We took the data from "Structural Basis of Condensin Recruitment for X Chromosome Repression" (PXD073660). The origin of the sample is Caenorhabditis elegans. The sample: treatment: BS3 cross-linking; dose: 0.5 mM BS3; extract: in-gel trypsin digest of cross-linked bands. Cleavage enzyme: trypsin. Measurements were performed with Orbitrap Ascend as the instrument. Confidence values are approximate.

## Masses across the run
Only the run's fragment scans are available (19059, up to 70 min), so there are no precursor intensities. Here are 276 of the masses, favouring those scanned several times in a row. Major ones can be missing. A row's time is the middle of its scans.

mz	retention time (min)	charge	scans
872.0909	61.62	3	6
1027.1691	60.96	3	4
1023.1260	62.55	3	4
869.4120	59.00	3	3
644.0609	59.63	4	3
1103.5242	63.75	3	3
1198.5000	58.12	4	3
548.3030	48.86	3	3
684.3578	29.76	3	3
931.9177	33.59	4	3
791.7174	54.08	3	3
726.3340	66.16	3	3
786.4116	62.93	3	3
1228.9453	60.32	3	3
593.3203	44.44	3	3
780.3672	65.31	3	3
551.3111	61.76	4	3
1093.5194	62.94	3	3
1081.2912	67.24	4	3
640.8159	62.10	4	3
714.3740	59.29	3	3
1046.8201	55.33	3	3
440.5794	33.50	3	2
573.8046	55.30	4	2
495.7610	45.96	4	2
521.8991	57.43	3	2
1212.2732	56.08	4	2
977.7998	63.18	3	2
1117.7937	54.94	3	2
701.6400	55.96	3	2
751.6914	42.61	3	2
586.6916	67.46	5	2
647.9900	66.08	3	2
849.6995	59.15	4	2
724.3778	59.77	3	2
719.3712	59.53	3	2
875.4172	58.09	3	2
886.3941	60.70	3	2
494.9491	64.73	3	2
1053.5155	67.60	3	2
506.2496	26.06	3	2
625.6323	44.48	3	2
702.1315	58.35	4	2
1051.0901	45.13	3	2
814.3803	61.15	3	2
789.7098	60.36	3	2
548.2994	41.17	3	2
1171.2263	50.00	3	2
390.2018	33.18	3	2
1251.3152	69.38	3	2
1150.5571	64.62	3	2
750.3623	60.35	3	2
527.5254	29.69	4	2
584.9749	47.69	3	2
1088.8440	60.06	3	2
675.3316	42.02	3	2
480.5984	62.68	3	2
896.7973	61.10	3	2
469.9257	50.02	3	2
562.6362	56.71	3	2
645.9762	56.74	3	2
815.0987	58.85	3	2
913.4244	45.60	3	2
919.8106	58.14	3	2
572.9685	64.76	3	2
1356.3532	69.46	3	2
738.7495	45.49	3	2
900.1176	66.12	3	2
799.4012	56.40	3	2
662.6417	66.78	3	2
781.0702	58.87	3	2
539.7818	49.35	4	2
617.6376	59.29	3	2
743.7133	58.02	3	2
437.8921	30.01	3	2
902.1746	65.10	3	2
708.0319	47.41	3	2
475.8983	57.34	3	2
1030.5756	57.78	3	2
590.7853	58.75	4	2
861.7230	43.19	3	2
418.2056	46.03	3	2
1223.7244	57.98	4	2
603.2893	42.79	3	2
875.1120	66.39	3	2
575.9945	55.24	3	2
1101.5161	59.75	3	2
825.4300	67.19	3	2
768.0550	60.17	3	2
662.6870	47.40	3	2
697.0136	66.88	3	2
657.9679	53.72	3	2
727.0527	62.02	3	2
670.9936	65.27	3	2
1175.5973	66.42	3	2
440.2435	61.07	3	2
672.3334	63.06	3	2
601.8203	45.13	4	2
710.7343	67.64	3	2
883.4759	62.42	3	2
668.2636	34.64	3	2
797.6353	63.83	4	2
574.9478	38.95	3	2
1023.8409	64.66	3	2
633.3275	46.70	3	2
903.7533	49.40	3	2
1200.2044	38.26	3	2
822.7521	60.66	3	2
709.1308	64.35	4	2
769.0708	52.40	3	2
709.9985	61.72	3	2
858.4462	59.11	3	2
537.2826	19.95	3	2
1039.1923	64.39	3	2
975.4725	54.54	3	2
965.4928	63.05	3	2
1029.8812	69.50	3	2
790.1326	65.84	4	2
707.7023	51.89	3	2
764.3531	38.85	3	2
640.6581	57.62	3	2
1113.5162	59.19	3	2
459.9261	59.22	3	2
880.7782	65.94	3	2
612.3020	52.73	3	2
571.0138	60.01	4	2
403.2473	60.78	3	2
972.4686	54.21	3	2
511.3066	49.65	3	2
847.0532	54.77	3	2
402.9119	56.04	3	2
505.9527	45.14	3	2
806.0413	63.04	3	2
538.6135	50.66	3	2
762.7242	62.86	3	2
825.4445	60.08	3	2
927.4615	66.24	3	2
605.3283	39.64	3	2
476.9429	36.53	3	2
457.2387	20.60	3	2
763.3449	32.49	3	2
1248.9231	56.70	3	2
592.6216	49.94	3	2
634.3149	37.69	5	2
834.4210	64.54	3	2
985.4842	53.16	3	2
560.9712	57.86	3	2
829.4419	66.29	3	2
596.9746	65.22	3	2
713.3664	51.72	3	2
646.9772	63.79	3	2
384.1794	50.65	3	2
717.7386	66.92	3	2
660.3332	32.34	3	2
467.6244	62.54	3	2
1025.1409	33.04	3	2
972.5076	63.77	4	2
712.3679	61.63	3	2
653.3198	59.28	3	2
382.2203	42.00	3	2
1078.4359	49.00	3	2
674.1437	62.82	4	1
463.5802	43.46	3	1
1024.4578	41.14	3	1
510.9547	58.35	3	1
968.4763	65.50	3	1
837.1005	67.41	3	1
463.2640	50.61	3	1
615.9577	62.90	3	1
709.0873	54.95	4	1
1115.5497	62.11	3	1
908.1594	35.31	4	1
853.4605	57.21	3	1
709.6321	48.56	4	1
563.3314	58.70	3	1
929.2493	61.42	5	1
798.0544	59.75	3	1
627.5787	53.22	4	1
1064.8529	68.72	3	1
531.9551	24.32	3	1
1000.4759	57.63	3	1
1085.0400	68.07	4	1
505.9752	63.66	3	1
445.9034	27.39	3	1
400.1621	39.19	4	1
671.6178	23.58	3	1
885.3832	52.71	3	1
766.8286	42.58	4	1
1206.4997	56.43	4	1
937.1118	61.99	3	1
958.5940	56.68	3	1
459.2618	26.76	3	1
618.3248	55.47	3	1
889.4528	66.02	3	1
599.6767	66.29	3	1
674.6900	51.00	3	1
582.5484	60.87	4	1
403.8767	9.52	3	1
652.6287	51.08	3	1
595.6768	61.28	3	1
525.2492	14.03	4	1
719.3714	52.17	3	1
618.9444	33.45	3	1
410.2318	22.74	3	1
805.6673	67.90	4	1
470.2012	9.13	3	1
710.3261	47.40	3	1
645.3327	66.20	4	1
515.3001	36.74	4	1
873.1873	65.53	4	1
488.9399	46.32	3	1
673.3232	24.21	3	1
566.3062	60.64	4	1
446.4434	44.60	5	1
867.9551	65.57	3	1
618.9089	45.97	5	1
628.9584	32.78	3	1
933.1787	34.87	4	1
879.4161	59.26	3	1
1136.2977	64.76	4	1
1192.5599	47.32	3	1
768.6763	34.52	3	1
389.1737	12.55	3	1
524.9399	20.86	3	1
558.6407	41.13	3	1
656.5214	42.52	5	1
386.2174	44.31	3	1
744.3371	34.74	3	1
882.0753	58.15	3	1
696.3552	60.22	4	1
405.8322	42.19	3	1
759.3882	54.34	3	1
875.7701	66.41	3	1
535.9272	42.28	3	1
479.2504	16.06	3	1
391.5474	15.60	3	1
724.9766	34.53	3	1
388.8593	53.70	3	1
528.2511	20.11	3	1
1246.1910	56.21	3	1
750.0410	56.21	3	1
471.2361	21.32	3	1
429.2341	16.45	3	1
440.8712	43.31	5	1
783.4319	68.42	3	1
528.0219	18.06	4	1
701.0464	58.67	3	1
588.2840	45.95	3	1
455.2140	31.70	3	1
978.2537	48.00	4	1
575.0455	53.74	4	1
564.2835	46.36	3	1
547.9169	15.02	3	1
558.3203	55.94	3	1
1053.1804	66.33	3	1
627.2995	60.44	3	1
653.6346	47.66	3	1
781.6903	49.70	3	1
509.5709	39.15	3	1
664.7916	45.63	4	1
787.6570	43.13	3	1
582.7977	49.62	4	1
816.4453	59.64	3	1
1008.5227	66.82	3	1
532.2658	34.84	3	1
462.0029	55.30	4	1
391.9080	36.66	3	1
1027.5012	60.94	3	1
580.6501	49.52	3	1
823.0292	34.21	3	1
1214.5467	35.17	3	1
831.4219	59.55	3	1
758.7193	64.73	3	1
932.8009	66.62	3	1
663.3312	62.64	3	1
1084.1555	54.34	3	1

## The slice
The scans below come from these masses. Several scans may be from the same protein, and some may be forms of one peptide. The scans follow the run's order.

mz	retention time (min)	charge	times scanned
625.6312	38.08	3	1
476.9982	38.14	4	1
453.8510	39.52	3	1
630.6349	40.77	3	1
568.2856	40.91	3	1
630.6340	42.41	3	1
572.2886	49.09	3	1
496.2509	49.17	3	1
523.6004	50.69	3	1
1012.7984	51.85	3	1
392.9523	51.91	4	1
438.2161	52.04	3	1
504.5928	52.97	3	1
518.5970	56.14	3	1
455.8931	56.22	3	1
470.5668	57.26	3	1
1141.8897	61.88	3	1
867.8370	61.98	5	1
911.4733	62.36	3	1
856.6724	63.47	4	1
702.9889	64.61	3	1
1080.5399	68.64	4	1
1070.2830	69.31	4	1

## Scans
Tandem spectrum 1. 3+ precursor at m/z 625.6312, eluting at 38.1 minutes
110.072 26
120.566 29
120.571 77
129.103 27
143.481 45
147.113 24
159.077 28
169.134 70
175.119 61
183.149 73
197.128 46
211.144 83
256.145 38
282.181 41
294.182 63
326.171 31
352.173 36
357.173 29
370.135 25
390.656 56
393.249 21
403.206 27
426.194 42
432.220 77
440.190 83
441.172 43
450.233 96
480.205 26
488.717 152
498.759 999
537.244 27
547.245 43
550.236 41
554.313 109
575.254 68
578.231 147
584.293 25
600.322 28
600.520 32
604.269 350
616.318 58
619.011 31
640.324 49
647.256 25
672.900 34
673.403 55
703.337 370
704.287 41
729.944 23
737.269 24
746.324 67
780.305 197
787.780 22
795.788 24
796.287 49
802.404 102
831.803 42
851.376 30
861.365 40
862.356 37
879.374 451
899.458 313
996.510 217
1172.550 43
Match: [Acetyl]-NDNAHWVPPVVGDQER
Chance of being right: 0.65
Annotated peaks:
175.119,y1
432.220,y3
547.245,y4
604.269,y5
703.337,y6
352.173,y6^2
802.404,y7
899.458,y8
450.233,y8^2
996.510,y9
498.759,y9^2
780.305,b6
390.656,b6^2
879.374,b7
440.190,b7^2
488.717,b8^2
537.244,b9^2
1172.550,b10
861.365,b7-H2O
480.205,b8-NH3^2
851.376,a7
169.134,int. VP-CO
197.128,int. VP
294.182,int. VPP
393.249,int. VPPV
110.072,H immonium

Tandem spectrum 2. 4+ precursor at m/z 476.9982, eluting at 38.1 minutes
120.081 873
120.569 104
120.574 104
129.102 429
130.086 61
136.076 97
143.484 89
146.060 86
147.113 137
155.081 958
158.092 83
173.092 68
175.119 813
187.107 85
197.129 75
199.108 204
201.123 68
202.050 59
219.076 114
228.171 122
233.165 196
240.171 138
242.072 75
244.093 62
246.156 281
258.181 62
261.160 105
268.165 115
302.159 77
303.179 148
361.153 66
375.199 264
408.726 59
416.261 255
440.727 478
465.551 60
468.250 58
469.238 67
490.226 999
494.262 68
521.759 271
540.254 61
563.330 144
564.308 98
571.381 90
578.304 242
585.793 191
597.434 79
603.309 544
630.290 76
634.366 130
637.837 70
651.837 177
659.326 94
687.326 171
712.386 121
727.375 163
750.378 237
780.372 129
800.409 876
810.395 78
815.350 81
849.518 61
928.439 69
Match: VKN[Deamidated]QKAEQDLFIDEAR
Chance of being right: 0.40
Next best: VKNQKAEQ[Deamidated]DLFIDEAR (prob. 0.30); VKNQ[Deamidated]KAEQDLFIDEAR (prob. 0.25)
Too few site-determining ions to place the modification firmly.
Annotated peaks, taking the likeliest candidate:
175.119,y1
246.156,y2
375.199,y3
490.226,y4
603.309,y5
302.159,y5^2
750.378,y6
228.171,b2
521.759,b9^2
578.304,b10^2
651.837,b11^2
158.092,y1-NH3
120.081,F immonium

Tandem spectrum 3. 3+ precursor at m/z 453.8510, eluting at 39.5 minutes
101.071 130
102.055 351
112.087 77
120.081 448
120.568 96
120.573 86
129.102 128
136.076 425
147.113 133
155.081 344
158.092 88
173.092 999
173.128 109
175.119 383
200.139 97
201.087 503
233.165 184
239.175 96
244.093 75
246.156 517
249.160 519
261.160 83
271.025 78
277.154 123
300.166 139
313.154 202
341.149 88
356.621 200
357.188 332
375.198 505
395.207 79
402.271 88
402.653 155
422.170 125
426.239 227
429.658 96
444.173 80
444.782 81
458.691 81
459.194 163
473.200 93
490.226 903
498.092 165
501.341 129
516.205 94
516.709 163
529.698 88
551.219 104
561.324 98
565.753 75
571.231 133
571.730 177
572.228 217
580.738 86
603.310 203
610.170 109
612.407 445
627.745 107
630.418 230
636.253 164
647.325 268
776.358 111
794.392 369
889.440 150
Match: unknown

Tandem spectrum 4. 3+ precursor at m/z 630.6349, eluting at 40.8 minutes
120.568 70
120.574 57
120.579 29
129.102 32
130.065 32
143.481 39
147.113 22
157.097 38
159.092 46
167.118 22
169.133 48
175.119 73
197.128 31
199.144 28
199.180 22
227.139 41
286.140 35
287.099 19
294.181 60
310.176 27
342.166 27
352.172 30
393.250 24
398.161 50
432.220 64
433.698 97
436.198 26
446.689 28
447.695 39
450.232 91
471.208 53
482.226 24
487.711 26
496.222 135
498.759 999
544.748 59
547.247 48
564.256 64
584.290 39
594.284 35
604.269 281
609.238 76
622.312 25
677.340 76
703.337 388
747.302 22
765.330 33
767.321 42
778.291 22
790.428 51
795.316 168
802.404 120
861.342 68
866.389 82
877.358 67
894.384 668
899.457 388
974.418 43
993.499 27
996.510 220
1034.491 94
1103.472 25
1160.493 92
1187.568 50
Match: [Carbamidomethyl]-NDNAHWVPPVVGDQER
Chance of being right: 0.40
Next best: ND[Carbamidomethyl]NAHWVPPVVGDQER (prob. 0.30)
Too few site-determining ions to place the modification firmly.
Annotated peaks, taking the likeliest candidate:
175.119,y1
432.220,y3
547.247,y4
604.269,y5
703.337,y6
352.172,y6^2
802.404,y7
899.457,y8
450.232,y8^2
996.510,y9
498.759,y9^2
287.099,b2
609.238,b5
795.316,b6
398.161,b6^2
894.384,b7
447.695,b7^2
496.222,b8^2
544.748,b9^2
1187.568,b10
594.284,b10^2
778.291,b6-NH3
877.358,b7-NH3
974.418,b8-NH3
487.711,b8-NH3^2
767.321,a6
866.389,a7
129.102,int. VG-CO
157.097,int. VG
169.133,int. VP-CO
197.128,int. VP
199.144,int. VV
294.181,int. VPP
393.250,int. VPPV
159.092,W immonium

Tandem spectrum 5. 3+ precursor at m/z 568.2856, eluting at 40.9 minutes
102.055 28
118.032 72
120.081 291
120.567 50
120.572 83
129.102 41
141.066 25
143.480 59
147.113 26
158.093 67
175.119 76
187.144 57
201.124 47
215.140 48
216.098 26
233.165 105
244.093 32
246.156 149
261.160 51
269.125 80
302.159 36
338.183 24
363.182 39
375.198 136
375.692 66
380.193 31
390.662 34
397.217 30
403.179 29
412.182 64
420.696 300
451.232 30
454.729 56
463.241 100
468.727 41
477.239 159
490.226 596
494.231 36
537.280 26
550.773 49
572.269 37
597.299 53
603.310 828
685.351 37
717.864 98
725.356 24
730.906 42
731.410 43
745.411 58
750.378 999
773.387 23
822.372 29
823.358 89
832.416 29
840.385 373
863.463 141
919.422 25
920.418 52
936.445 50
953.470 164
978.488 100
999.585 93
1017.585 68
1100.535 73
Match: [Delta:H(2)C(2)]-NQKAEQDLFIDEAR
Chance of being right: 0.85
Annotated peaks:
175.119,y1
246.156,y2
375.198,y3
490.226,y4
603.310,y5
302.159,y5^2
750.378,y6
375.692,y6^2
863.463,y7
978.488,y8
717.864,y12^2
141.066,b1
269.125,b2
397.217,b3
597.299,b5
725.356,b6
363.182,b6^2
840.385,b7
420.696,b7^2
953.470,b8
477.239,b8^2
1100.535,b9
550.773,b9^2
158.093,y1-NH3
773.387,y13-NH3^2
380.193,b3-NH3
451.232,b4-NH3
822.372,b7-H2O
823.358,b7-NH3
412.182,b7-NH3^2
936.445,b8-NH3
468.727,b8-NH3^2
216.098,int. QD-CO
233.165,int. LF-CO
244.093,int. QD
261.160,int. LF
102.055,E immonium
120.081,F immonium

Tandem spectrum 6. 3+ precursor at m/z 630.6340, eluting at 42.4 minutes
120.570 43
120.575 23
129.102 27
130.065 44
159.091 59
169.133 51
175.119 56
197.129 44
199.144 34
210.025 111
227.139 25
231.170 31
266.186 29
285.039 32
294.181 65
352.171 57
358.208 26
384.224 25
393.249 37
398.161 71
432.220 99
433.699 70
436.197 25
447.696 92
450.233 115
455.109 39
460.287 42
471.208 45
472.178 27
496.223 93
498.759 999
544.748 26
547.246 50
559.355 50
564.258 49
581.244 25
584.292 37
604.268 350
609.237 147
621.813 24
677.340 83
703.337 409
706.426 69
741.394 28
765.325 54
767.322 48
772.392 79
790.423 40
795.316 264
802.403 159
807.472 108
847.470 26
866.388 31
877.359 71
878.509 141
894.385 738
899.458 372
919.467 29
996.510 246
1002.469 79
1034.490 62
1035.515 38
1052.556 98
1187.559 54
Match: [Carbamidomethyl]-NDNAHWVPPVVGDQER
Chance of being right: 0.50
Next best: ND[Carbamidomethyl]NAHWVPPVVGDQER (prob. 0.15)
Too few site-determining ions to place the modification firmly.
Annotated peaks, taking the likeliest candidate:
175.119,y1
432.220,y3
547.246,y4
604.268,y5
703.337,y6
352.171,y6^2
802.403,y7
899.458,y8
450.233,y8^2
996.510,y9
498.759,y9^2
472.178,b4
609.237,b5
795.316,b6
398.161,b6^2
894.385,b7
447.696,b7^2
496.223,b8^2
544.748,b9^2
1187.559,b10
877.359,b7-NH3
581.244,a5
767.322,a6
866.388,a7
169.133,int. VP-CO
197.129,int. VP
199.144,int. VV
294.181,int. VPP
393.249,int. VPPV
159.091,W immonium

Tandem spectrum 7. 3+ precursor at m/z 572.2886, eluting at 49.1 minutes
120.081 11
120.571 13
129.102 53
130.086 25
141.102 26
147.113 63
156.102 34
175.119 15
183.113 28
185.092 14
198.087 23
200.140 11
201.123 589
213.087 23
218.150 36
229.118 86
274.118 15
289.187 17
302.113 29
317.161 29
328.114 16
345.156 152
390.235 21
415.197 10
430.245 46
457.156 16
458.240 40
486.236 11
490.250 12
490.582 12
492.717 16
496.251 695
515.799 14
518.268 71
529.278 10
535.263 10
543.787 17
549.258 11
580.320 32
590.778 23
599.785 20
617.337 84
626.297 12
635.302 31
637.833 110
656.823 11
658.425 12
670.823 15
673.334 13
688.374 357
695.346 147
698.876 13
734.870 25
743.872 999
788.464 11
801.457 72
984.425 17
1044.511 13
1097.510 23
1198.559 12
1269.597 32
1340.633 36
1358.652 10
Match: DIPDDEIEREITAAK
Chance of being right: 0.99
Annotated peaks:
147.113,y1
218.150,y2
289.187,y3
390.235,y4
788.464,y7
515.799,y9^2
580.320,y10^2
637.833,y11^2
695.346,y12^2
743.872,y13^2
496.251,y13^3
229.118,b2
129.102,y1-H2O
130.086,y1-NH3
200.140,y2-H2O
734.870,y13-H2O^2
201.123,a2
185.092,int. PD-CO
213.087,int. PD
328.114,int. PDD
457.156,int. PDDE

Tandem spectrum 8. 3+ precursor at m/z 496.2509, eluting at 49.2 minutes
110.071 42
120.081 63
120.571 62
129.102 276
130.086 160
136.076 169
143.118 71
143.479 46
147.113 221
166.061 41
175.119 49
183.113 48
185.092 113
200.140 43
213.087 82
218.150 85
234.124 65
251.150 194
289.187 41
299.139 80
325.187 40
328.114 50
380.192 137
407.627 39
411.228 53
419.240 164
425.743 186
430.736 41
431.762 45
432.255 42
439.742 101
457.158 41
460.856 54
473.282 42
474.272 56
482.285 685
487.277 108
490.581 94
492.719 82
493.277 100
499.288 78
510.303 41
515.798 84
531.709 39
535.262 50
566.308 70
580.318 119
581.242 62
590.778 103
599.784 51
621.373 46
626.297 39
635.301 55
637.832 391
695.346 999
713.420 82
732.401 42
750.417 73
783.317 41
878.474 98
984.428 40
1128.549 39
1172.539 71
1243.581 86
Relative to scan 7, the neutral mass is about 228.11 Da lighter. The peaks in common include that scan's y1, y2, y3, y9^2, y10^2, y11^2 and y12^2.
Match: PDDEIEREITAAK
Chance of being right: 0.99
Annotated peaks:
147.113,y1
218.150,y2
289.187,y3
515.798,y9^2
580.318,y10^2
637.832,y11^2
695.346,y12^2
213.087,b2
328.114,b3
457.158,b4
984.428,b8
492.719,b8^2
599.784,b10^2
635.301,b11^2
129.102,y1-H2O
130.086,y1-NH3
200.140,y2-H2O
590.778,b10-H2O^2
626.297,b11-H2O^2
185.092,a2
490.581,prec-NH3^3

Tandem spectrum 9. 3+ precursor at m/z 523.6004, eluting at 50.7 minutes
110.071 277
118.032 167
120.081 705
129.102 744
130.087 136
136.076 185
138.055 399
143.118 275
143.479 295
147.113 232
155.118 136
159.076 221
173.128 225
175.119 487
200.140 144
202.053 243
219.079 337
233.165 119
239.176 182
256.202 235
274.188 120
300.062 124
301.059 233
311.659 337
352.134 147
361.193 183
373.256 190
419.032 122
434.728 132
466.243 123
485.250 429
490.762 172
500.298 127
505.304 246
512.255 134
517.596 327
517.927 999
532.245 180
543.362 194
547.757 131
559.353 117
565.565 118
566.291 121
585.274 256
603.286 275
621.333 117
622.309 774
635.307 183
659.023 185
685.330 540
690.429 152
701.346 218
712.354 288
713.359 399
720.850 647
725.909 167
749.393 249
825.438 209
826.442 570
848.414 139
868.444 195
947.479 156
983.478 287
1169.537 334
Match: KATVE[Carbamidomethyl]DFVHYFR
Chance of being right: 0.80
Next best: KATVED[Carbamidomethyl]FVHYFR (prob. 0.05)
Too few site-determining ions to place the modification firmly.
Annotated peaks, taking the likeliest candidate:
175.119,y1
485.250,y3
622.309,y4
311.659,y4^2
361.193,y5^2
868.444,y6
434.728,y6^2
983.478,y7
1169.537,y8
585.274,y8^2
685.330,y10^2
720.850,y11^2
200.140,b2
701.346,b6
848.414,b7
947.479,b8
517.596,prec-H2O^3
517.927,prec-NH3^3
110.071,H immonium
120.081,F immonium
136.076,Y immonium

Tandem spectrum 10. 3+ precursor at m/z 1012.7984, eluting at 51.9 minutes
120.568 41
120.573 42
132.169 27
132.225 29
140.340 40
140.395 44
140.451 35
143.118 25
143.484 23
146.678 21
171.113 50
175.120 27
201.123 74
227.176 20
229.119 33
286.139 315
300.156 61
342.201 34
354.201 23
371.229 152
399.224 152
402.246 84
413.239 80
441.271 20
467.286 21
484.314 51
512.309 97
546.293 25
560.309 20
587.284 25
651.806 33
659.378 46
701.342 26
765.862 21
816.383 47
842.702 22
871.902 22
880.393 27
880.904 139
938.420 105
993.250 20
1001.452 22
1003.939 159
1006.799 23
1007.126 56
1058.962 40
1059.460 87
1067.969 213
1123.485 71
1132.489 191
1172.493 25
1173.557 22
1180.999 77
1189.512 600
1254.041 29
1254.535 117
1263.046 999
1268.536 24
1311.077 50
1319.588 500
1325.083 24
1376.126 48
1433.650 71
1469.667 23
Match: VADILFNEQMDETEVEERNEQDVQR
Chance of being right: 0.99
Annotated peaks:
175.120,y1
402.246,y3
1173.557,y9
587.284,y9^2
651.806,y10^2
701.342,y11^2
765.862,y12^2
816.383,y13^2
880.904,y14^2
938.420,y15^2
1003.939,y16^2
1067.969,y17^2
1132.489,y18^2
1189.512,y19^2
1263.046,y20^2
1319.588,y21^2
1376.126,y22^2
1433.650,y23^2
171.113,b2
286.139,b3
399.224,b4
512.309,b5
659.378,b6
871.902,y14-H2O^2
1058.962,y17-H2O^2
1059.460,y17-NH3^2
1180.999,y19-NH3^2
1254.041,y20-H2O^2
1254.535,y20-NH3^2
1311.077,y21-NH3^2
143.118,a2
371.229,a4
484.314,a5
1006.799,prec-H2O^3
1007.126,prec-NH3^3
201.123,int. DI-CO
227.176,int. IL
229.119,int. DI
300.156,int. ADI
342.201,int. DIL
413.239,int. ADIL

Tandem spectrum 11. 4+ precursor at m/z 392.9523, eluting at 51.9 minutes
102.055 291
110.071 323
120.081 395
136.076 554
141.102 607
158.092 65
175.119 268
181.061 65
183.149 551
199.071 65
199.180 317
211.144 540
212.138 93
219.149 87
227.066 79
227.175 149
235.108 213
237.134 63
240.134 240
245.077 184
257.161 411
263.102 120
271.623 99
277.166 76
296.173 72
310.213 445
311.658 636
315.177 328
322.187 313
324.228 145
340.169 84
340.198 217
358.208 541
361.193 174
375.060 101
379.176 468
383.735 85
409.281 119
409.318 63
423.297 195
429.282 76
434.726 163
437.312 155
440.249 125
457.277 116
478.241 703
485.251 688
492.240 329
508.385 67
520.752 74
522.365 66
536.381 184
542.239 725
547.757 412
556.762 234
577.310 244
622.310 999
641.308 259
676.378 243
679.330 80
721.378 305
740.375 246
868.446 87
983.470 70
Match: [Carbamidomethyl]-KATVEDFVHYFR
Chance of being right: 0.55
Next best: K[Carbamidomethyl]ATVEDFVHYFR (prob. 0.20)
Too few site-determining ions to place the modification firmly.
Annotated peaks, taking the likeliest candidate:
175.119,y1
322.187,y2
485.251,y3
622.310,y4
311.658,y4^2
721.378,y5
361.193,y5^2
868.446,y6
434.726,y6^2
983.470,y7
492.240,y7^2
556.762,y8^2
257.161,b2
358.208,b3
457.277,b4
158.092,y1-NH3
547.757,y8-H2O^2
240.134,b2-NH3
120.081,b2-H2O^2
340.198,b3-H2O
440.249,b4-NH3
429.282,a4
227.066,int. ED-H2O
235.108,int. DF-CO
237.134,int. VH
245.077,int. ED
263.102,int. DF
102.055,E immonium
110.071,H immonium
136.076,Y immonium

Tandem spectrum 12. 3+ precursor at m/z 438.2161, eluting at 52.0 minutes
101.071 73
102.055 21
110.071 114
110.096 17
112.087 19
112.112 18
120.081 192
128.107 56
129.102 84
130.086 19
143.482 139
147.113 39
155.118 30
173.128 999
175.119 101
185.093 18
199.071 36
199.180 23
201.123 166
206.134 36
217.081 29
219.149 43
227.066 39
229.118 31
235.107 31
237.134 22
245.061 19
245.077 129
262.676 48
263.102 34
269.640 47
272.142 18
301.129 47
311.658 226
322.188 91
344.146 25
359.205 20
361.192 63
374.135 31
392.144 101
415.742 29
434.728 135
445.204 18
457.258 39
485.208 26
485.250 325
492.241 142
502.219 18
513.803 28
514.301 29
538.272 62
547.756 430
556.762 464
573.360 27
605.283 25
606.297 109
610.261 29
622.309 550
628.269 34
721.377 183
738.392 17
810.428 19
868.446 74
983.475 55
Match: TVEDFVHYFR
Chance of being right: 0.99
Annotated peaks:
175.119,y1
322.188,y2
485.250,y3
622.309,y4
311.658,y4^2
721.377,y5
361.192,y5^2
868.446,y6
434.728,y6^2
983.475,y7
492.241,y7^2
556.762,y8^2
606.297,y9^2
201.123,b2
605.283,y4-NH3
547.756,y8-H2O^2
173.128,a2
217.081,int. ED-CO
227.066,int. ED-H2O
229.118,int. VE
235.107,int. DF-CO
237.134,int. VH
245.077,int. ED
263.102,int. DF
301.129,int. HY
344.146,int. VED
374.135,int. EDF-H2O
392.144,int. EDF
102.055,E immonium
110.071,H immonium
112.087,R-NH3 immonium
120.081,F immonium

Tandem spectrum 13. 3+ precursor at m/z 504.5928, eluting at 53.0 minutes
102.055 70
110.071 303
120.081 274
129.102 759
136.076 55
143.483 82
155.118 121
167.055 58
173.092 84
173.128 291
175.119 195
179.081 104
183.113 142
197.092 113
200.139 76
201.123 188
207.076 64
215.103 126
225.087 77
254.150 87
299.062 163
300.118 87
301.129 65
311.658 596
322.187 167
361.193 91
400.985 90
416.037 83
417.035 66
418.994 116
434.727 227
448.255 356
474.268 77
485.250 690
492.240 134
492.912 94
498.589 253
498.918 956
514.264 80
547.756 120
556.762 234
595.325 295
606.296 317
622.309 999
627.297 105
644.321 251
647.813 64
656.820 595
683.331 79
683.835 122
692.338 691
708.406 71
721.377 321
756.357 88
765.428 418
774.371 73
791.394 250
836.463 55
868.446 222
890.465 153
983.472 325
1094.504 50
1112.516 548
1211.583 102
Against scan 12, the neutral mass is about 199.13 Da heavier. Recurring here: that scan's y5, y5^2, y6, y6^2, y7, y7^2, y8^2 and y9^2.
Match: KATVEDFVHYFR
Chance of being right: 0.99
Annotated peaks:
175.119,y1
322.187,y2
485.250,y3
622.309,y4
311.658,y4^2
721.377,y5
361.193,y5^2
868.446,y6
434.727,y6^2
983.472,y7
492.240,y7^2
1112.516,y8
556.762,y8^2
1211.583,y9
606.296,y9^2
656.820,y10^2
692.338,y11^2
200.139,b2
644.321,b6
791.394,b7
890.465,b8
514.264,b9^2
1094.504,y8-H2O
547.756,y8-H2O^2
647.813,y10-H2O^2
683.331,y11-H2O^2
183.113,b2-NH3
627.297,b6-NH3
774.371,b7-NH3
498.589,prec-H2O^3
498.918,prec-NH3^3
173.092,int. AT
173.128,int. TV-CO
201.123,int. TV
301.129,int. HY
102.055,E immonium
110.071,H immonium
120.081,F immonium
136.076,Y immonium
683.835,y11-H2O^2 iso1

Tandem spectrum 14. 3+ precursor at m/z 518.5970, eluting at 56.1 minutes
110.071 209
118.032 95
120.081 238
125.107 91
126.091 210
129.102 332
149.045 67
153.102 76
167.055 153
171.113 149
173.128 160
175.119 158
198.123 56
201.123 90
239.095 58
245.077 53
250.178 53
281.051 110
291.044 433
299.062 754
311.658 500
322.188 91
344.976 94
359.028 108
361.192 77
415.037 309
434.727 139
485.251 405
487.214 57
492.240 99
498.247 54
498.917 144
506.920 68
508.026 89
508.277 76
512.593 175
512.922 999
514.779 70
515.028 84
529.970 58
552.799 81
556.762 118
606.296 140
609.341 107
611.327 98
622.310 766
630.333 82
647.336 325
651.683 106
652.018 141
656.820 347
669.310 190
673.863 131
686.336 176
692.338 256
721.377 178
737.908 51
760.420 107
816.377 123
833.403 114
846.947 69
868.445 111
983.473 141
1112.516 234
Relative to scan 13, the neutral mass is about 42.01 Da heavier. Shared peaks include that scan's y6^2, y7, y7^2, y8, y8^2, y9^2, y10^2 and y11^2. Moved by the same mass: scan 13's b6 to 686.336, b7 to 833.403.
Match: [Acetyl]-KATVEDFVHYFR
Chance of being right: 0.90
Annotated peaks:
175.119,y1
322.188,y2
485.251,y3
622.310,y4
311.658,y4^2
721.377,y5
361.192,y5^2
868.445,y6
434.727,y6^2
983.473,y7
492.240,y7^2
1112.516,y8
556.762,y8^2
606.296,y9^2
656.820,y10^2
692.338,y11^2
171.113,b1
686.336,b6
833.403,b7
669.310,b6-NH3
816.377,b7-NH3
512.593,prec-H2O^3
512.922,prec-NH3^3
173.128,int. TV-CO
201.123,int. TV
245.077,int. ED
110.071,H immonium
120.081,F immonium

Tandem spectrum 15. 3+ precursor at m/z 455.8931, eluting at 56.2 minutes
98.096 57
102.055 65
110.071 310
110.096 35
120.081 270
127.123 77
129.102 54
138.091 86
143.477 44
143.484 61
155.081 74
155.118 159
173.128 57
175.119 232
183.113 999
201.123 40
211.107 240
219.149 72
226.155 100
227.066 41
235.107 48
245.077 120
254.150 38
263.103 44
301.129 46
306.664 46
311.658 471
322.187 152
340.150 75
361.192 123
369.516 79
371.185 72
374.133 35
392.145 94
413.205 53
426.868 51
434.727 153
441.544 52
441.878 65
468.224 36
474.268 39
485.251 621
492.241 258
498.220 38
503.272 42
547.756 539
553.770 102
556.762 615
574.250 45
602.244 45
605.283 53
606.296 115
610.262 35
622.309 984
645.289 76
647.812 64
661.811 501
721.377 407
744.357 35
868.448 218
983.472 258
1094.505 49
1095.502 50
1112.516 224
Compared with scan 12, this peptide measures about 53.03 Da heavier. The peaks in common include that scan's y5, y5^2, y6, y6^2, y7, y7^2, y8^2 and y9^2. Shifted by that mass: that scan's b2 to 254.150 (b3 here).
Match: AT[Dehydrated]VEDFVHYFR
Chance of being right: 0.90
Annotated peaks:
175.119,y1
322.187,y2
485.251,y3
622.309,y4
311.658,y4^2
721.377,y5
361.192,y5^2
868.448,y6
434.727,y6^2
983.472,y7
492.241,y7^2
1112.516,y8
556.762,y8^2
606.296,y9^2
647.812,y10^2
155.081,b2
254.150,b3
498.220,b5
645.289,b6
744.357,b7
468.224,y3-NH3
605.283,y4-NH3
1094.505,y8-H2O
547.756,y8-H2O^2
226.155,a3
155.118,int. T[Dehydrated]V-CO
183.113,int. T[Dehydrated]V
227.066,int. ED-H2O
235.107,int. DF-CO
245.077,int. ED
263.103,int. DF
301.129,int. HY
374.133,int. EDF-H2O
392.145,int. EDF
102.055,E immonium
110.071,H immonium
120.081,F immonium
1095.502,y8-H2O iso1

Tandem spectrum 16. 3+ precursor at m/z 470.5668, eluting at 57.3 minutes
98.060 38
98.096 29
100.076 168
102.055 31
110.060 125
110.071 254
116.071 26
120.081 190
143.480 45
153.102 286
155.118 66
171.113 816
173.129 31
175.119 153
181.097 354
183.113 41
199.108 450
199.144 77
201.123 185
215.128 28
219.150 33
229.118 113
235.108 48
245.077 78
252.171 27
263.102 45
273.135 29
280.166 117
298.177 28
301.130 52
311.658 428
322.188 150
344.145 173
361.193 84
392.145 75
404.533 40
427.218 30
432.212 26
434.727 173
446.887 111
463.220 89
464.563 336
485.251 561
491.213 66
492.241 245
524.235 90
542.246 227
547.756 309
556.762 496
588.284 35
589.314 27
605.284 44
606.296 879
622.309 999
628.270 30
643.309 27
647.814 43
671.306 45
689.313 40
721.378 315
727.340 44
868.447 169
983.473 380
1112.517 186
Against scan 15, the neutral mass is about 44.02 Da heavier. Recurring here: that scan's y5^2, y6, y6^2, y7, y7^2, y8, y8^2 and y9^2. Shifted by that mass: scan 15's b2 to 199.108, b3 to 298.177, b5 to 542.246, b6 to 689.313.
Match: [Delta:H(2)C(2)]-ATVEDFVHYFR
Chance of being right: 0.90
Annotated peaks:
175.119,y1
322.188,y2
485.251,y3
622.309,y4
311.658,y4^2
721.378,y5
361.193,y5^2
868.447,y6
434.727,y6^2
983.473,y7
492.241,y7^2
1112.517,y8
556.762,y8^2
606.296,y9^2
404.533,y9^3
98.060,b1
199.108,b2
298.177,b3
427.218,b4
542.246,b5
689.313,b6
463.220,b8^2
605.284,y4-NH3
547.756,y8-H2O^2
647.814,y10-H2O^2
181.097,b2-H2O
280.166,b3-H2O
524.235,b5-H2O
671.306,b6-H2O
171.113,a2
464.563,prec-H2O^3
173.129,int. TV-CO
183.113,int. TV-H2O
201.123,int. TV
229.118,int. VE
235.108,int. DF-CO
245.077,int. ED
263.102,int. DF
273.135,int. HY-CO
301.130,int. HY
344.145,int. VED
392.145,int. EDF
491.213,int. VEDF
102.055,E immonium
110.071,H immonium
120.081,F immonium

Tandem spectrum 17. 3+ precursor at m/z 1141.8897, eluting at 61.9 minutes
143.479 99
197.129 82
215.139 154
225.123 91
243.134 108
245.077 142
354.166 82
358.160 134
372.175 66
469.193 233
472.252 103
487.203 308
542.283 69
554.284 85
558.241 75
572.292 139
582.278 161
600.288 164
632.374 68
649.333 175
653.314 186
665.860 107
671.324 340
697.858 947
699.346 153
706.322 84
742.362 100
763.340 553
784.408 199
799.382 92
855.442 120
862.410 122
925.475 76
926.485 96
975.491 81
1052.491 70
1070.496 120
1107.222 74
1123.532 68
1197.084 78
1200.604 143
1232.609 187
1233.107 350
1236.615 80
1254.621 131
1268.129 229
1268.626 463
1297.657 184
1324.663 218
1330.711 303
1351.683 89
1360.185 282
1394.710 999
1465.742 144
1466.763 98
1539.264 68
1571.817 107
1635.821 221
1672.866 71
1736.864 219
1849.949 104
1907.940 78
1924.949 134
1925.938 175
Match: no confident match

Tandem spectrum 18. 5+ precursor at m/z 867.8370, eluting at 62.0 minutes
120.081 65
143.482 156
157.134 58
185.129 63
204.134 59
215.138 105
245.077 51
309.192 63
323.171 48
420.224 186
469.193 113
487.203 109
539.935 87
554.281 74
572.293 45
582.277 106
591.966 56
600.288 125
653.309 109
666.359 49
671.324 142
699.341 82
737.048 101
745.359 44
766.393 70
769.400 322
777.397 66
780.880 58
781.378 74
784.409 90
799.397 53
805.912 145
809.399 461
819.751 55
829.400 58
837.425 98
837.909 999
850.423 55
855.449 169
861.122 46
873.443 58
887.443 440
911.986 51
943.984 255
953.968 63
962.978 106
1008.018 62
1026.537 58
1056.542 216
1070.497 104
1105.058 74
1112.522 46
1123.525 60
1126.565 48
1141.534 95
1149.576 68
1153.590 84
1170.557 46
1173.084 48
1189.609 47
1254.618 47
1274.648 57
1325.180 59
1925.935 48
Match: no confident match

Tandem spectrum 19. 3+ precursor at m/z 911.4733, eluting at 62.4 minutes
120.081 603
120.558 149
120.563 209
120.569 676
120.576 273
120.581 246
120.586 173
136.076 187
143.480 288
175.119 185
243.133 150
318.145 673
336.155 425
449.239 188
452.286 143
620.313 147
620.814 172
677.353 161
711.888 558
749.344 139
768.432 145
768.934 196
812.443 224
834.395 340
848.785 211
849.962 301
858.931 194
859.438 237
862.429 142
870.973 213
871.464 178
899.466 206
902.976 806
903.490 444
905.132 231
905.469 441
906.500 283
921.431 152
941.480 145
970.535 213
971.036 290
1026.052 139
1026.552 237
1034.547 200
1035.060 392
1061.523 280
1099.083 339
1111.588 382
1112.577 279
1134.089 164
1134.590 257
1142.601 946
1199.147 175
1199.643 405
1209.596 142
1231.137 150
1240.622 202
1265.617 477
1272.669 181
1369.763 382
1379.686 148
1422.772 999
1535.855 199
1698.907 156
Match: STFLSEQQLYLPTLGIENKPHVAF
Chance of being right: 0.90
Annotated peaks:
812.443,y7
941.480,y8
1111.588,y10
1422.772,y13
711.888,y13^2
1535.855,y14
768.432,y14^2
1698.907,y15
849.962,y15^2
906.500,y16^2
970.535,y17^2
1099.083,y19^2
1142.601,y20^2
1272.669,y22^2
848.785,y22^3
336.155,b3
449.239,b4
921.431,b8
1026.052,y18-NH3^2
1134.089,y20-NH3^2
318.145,b3-H2O
905.469,prec-H2O^3
243.133,int. IE
120.081,F immonium
136.076,Y immonium
768.934,y14^2 iso1
971.036,y17^2 iso1
1026.552,y18-NH3^2 iso1
1134.590,y20-NH3^2 iso1

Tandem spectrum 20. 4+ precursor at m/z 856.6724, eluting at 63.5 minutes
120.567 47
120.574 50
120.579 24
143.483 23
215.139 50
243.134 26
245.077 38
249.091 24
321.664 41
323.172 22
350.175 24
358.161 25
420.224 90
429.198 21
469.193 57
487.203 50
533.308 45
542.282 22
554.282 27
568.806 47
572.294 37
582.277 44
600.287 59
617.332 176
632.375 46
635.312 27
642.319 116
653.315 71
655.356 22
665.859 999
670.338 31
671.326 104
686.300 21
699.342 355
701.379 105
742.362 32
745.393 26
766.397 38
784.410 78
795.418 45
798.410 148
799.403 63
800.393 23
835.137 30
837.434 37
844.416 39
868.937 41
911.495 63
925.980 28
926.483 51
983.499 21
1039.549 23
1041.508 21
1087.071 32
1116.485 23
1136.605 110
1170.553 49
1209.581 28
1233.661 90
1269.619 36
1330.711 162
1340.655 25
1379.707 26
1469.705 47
Match: unassigned

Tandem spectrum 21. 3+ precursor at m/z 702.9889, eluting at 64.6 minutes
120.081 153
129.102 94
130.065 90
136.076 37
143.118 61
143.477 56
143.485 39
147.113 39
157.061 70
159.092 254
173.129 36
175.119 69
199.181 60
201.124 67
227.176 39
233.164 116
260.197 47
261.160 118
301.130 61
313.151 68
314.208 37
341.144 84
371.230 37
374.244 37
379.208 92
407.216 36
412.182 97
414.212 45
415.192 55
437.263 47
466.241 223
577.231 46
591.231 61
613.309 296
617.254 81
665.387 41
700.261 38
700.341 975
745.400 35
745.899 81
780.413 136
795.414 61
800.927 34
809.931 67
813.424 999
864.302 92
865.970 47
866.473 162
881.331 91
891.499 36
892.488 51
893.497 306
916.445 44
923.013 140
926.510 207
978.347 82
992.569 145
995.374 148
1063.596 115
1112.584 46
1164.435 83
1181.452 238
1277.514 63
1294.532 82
Match: GNKDSDC[Trioxidation]LNWLLSFSGFR
Chance of being right: 0.85
Annotated peaks:
175.119,y1
379.208,y3
466.241,y4
613.309,y5
700.341,y6
813.424,y7
407.216,y7^2
926.510,y8
1112.584,y9
415.192,b4
617.254,b6
881.331,b8
995.374,b9
1181.452,b10
591.231,b10^2
1294.532,b11
795.414,y7-H2O
864.302,b8-NH3
978.347,b9-NH3
1164.435,b10-NH3
1277.514,b11-NH3
173.129,int. LS-CO
199.181,int. LL-CO
201.124,int. LS
227.176,int. LL
301.130,int. NW
314.208,int. LLS
414.212,int. LNW
120.081,F immonium
159.092,W immonium

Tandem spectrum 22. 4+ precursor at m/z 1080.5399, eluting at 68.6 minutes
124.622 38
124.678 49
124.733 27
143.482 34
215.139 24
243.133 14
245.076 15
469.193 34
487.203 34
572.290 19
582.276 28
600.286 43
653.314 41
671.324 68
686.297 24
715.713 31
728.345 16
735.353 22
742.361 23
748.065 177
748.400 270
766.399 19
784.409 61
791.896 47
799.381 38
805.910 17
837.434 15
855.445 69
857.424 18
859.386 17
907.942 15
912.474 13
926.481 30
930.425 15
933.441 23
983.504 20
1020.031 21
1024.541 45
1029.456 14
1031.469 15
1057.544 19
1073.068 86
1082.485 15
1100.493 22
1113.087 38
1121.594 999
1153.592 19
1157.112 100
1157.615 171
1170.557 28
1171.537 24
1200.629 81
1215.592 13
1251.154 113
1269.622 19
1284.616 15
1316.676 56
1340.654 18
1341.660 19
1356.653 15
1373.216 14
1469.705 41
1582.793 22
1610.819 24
Match: ELEDIALAADEVAELMTSAPPPQLVGPSAE[Carbamidomethyl]MREEIQNIGK
Chance of being right: 0.15
Next best: ELEDIALAADEVAELMTSAPPPQLVGPSAEMRE[Carbamidomethyl]EIQNIGK (prob. 0.05); ELEDIALAADEVAELMTSAPPPQLVGPSAEMREE[Carbamidomethyl]IQNIGK (prob. 0.05)
Too few site-determining ions to place the modification firmly.
Annotated peaks, taking the likeliest candidate:
1316.676,y37^3
243.133,b2
487.203,b4
600.286,b5
671.324,b6
784.409,b7
855.445,b8
926.481,b9
1170.557,b11
1269.622,b12
1340.654,b13
1469.705,b14
1582.793,b15
912.474,y8-H2O
1200.629,y22-H2O^2
469.193,b4-H2O
582.276,b5-H2O
653.314,b6-H2O
766.399,b7-H2O
837.434,b8-H2O
215.139,a2
572.290,a5
1341.660,b13 iso1

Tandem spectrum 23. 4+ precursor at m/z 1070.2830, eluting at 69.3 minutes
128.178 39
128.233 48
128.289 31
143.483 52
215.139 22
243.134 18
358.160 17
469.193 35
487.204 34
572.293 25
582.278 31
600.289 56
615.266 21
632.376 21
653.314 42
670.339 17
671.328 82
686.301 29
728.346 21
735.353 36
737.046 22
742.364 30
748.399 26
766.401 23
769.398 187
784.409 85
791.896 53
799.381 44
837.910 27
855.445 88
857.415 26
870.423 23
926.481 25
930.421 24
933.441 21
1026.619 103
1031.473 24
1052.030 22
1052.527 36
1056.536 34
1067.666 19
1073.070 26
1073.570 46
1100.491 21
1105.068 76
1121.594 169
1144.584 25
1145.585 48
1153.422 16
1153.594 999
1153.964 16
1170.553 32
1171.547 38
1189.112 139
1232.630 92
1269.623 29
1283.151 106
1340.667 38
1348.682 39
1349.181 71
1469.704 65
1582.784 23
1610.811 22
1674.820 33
Match: ELEDIALAADEVAELMTSAPPPQLVGPSAEM[Oxidation]REEIQNIGK
Chance of being right: 0.90
Annotated peaks:
1674.820,y15
837.910,y15^2
1056.536,y19^2
1105.068,y20^2
737.046,y20^3
1153.594,y21^2
769.398,y21^3
1189.112,y22^2
1232.630,y23^2
1283.151,y24^2
1348.682,y25^2
243.134,b2
487.204,b4
600.289,b5
671.328,b6
784.409,b7
855.445,b8
926.481,b9
1170.553,b11
1269.623,b12
1340.667,b13
1469.704,b14
1582.784,b15
1073.070,y20-CH4SO^2
1121.594,y21-CH4SO^2
1144.584,y21-H2O^2
1610.811,y30-NH3^2
469.193,b4-H2O
582.278,b5-H2O
653.314,b6-H2O
766.401,b7-H2O
215.139,a2
572.293,a5
358.160,int. LED
632.376,int. PPPQLV
1073.570,y20-CH4SO^2 iso1
1171.547,b11 iso1
1349.181,y25^2 iso1

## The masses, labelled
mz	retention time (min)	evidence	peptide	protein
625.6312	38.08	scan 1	[Acetyl]-NDNAHWVPPVVGDQER (uncertain)	dpy-26, if the peptide is right
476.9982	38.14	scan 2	VKN[Deamidated]QKAEQDLFIDEAR (site uncertain)	dpy-26
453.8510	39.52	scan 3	not assigned	-
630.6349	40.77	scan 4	[Carbamidomethyl]-NDNAHWVPPVVGDQER (only a guess)	dpy-26, if the peptide is right
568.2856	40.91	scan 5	[Delta:H(2)C(2)]-NQKAEQDLFIDEAR	dpy-26
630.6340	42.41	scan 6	[Carbamidomethyl]-NDNAHWVPPVVGDQER (only a guess)	dpy-26, if the peptide is right
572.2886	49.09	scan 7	DIPDDEIEREITAAK	dpy-26
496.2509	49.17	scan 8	PDDEIEREITAAK	dpy-26
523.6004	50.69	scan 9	KATVE[Carbamidomethyl]DFVHYFR (site uncertain)	dpy-26
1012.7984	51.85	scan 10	VADILFNEQMDETEVEERNEQDVQR	dpy-26
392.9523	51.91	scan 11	[Carbamidomethyl]-KATVEDFVHYFR (uncertain)	dpy-26, if the peptide is right
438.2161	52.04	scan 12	TVEDFVHYFR	dpy-26
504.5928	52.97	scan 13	KATVEDFVHYFR	dpy-26
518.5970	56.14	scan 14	[Acetyl]-KATVEDFVHYFR	dpy-26
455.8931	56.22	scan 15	AT[Dehydrated]VEDFVHYFR	dpy-26
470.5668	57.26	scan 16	[Delta:H(2)C(2)]-ATVEDFVHYFR	dpy-26
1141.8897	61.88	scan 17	not assigned	-
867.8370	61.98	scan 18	not assigned	-
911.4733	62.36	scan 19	STFLSEQQLYLPTLGIENKPHVAF	dpy-26
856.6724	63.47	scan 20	not assigned	-
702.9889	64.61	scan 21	GNKDSDC[Trioxidation]LNWLLSFSGFR	dpy-26
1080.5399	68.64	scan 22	ELEDIALAADEVAELMTSAPPPQLVGPSAE[Carbamidomethyl]MREEIQNIGK (only a guess)	dpy-26, if the peptide is right
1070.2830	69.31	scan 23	ELEDIALAADEVAELMTSAPPPQLVGPSAEM[Oxidation]REEIQNIGK	dpy-26

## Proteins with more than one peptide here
- Scans 2, 5, 7, 8, 9, 10, 12, 13, 14, 15, 16, 19, 21 and 23: 11 peptides of Condensin complex subunit dpy-26 (dpy-26, G5EGE9). These scans cover residues 685-749, 784-810, 819-842 and 866-899 of its 1263 residues. Scans 1, 4, 6, 11 and 22 may belong here too.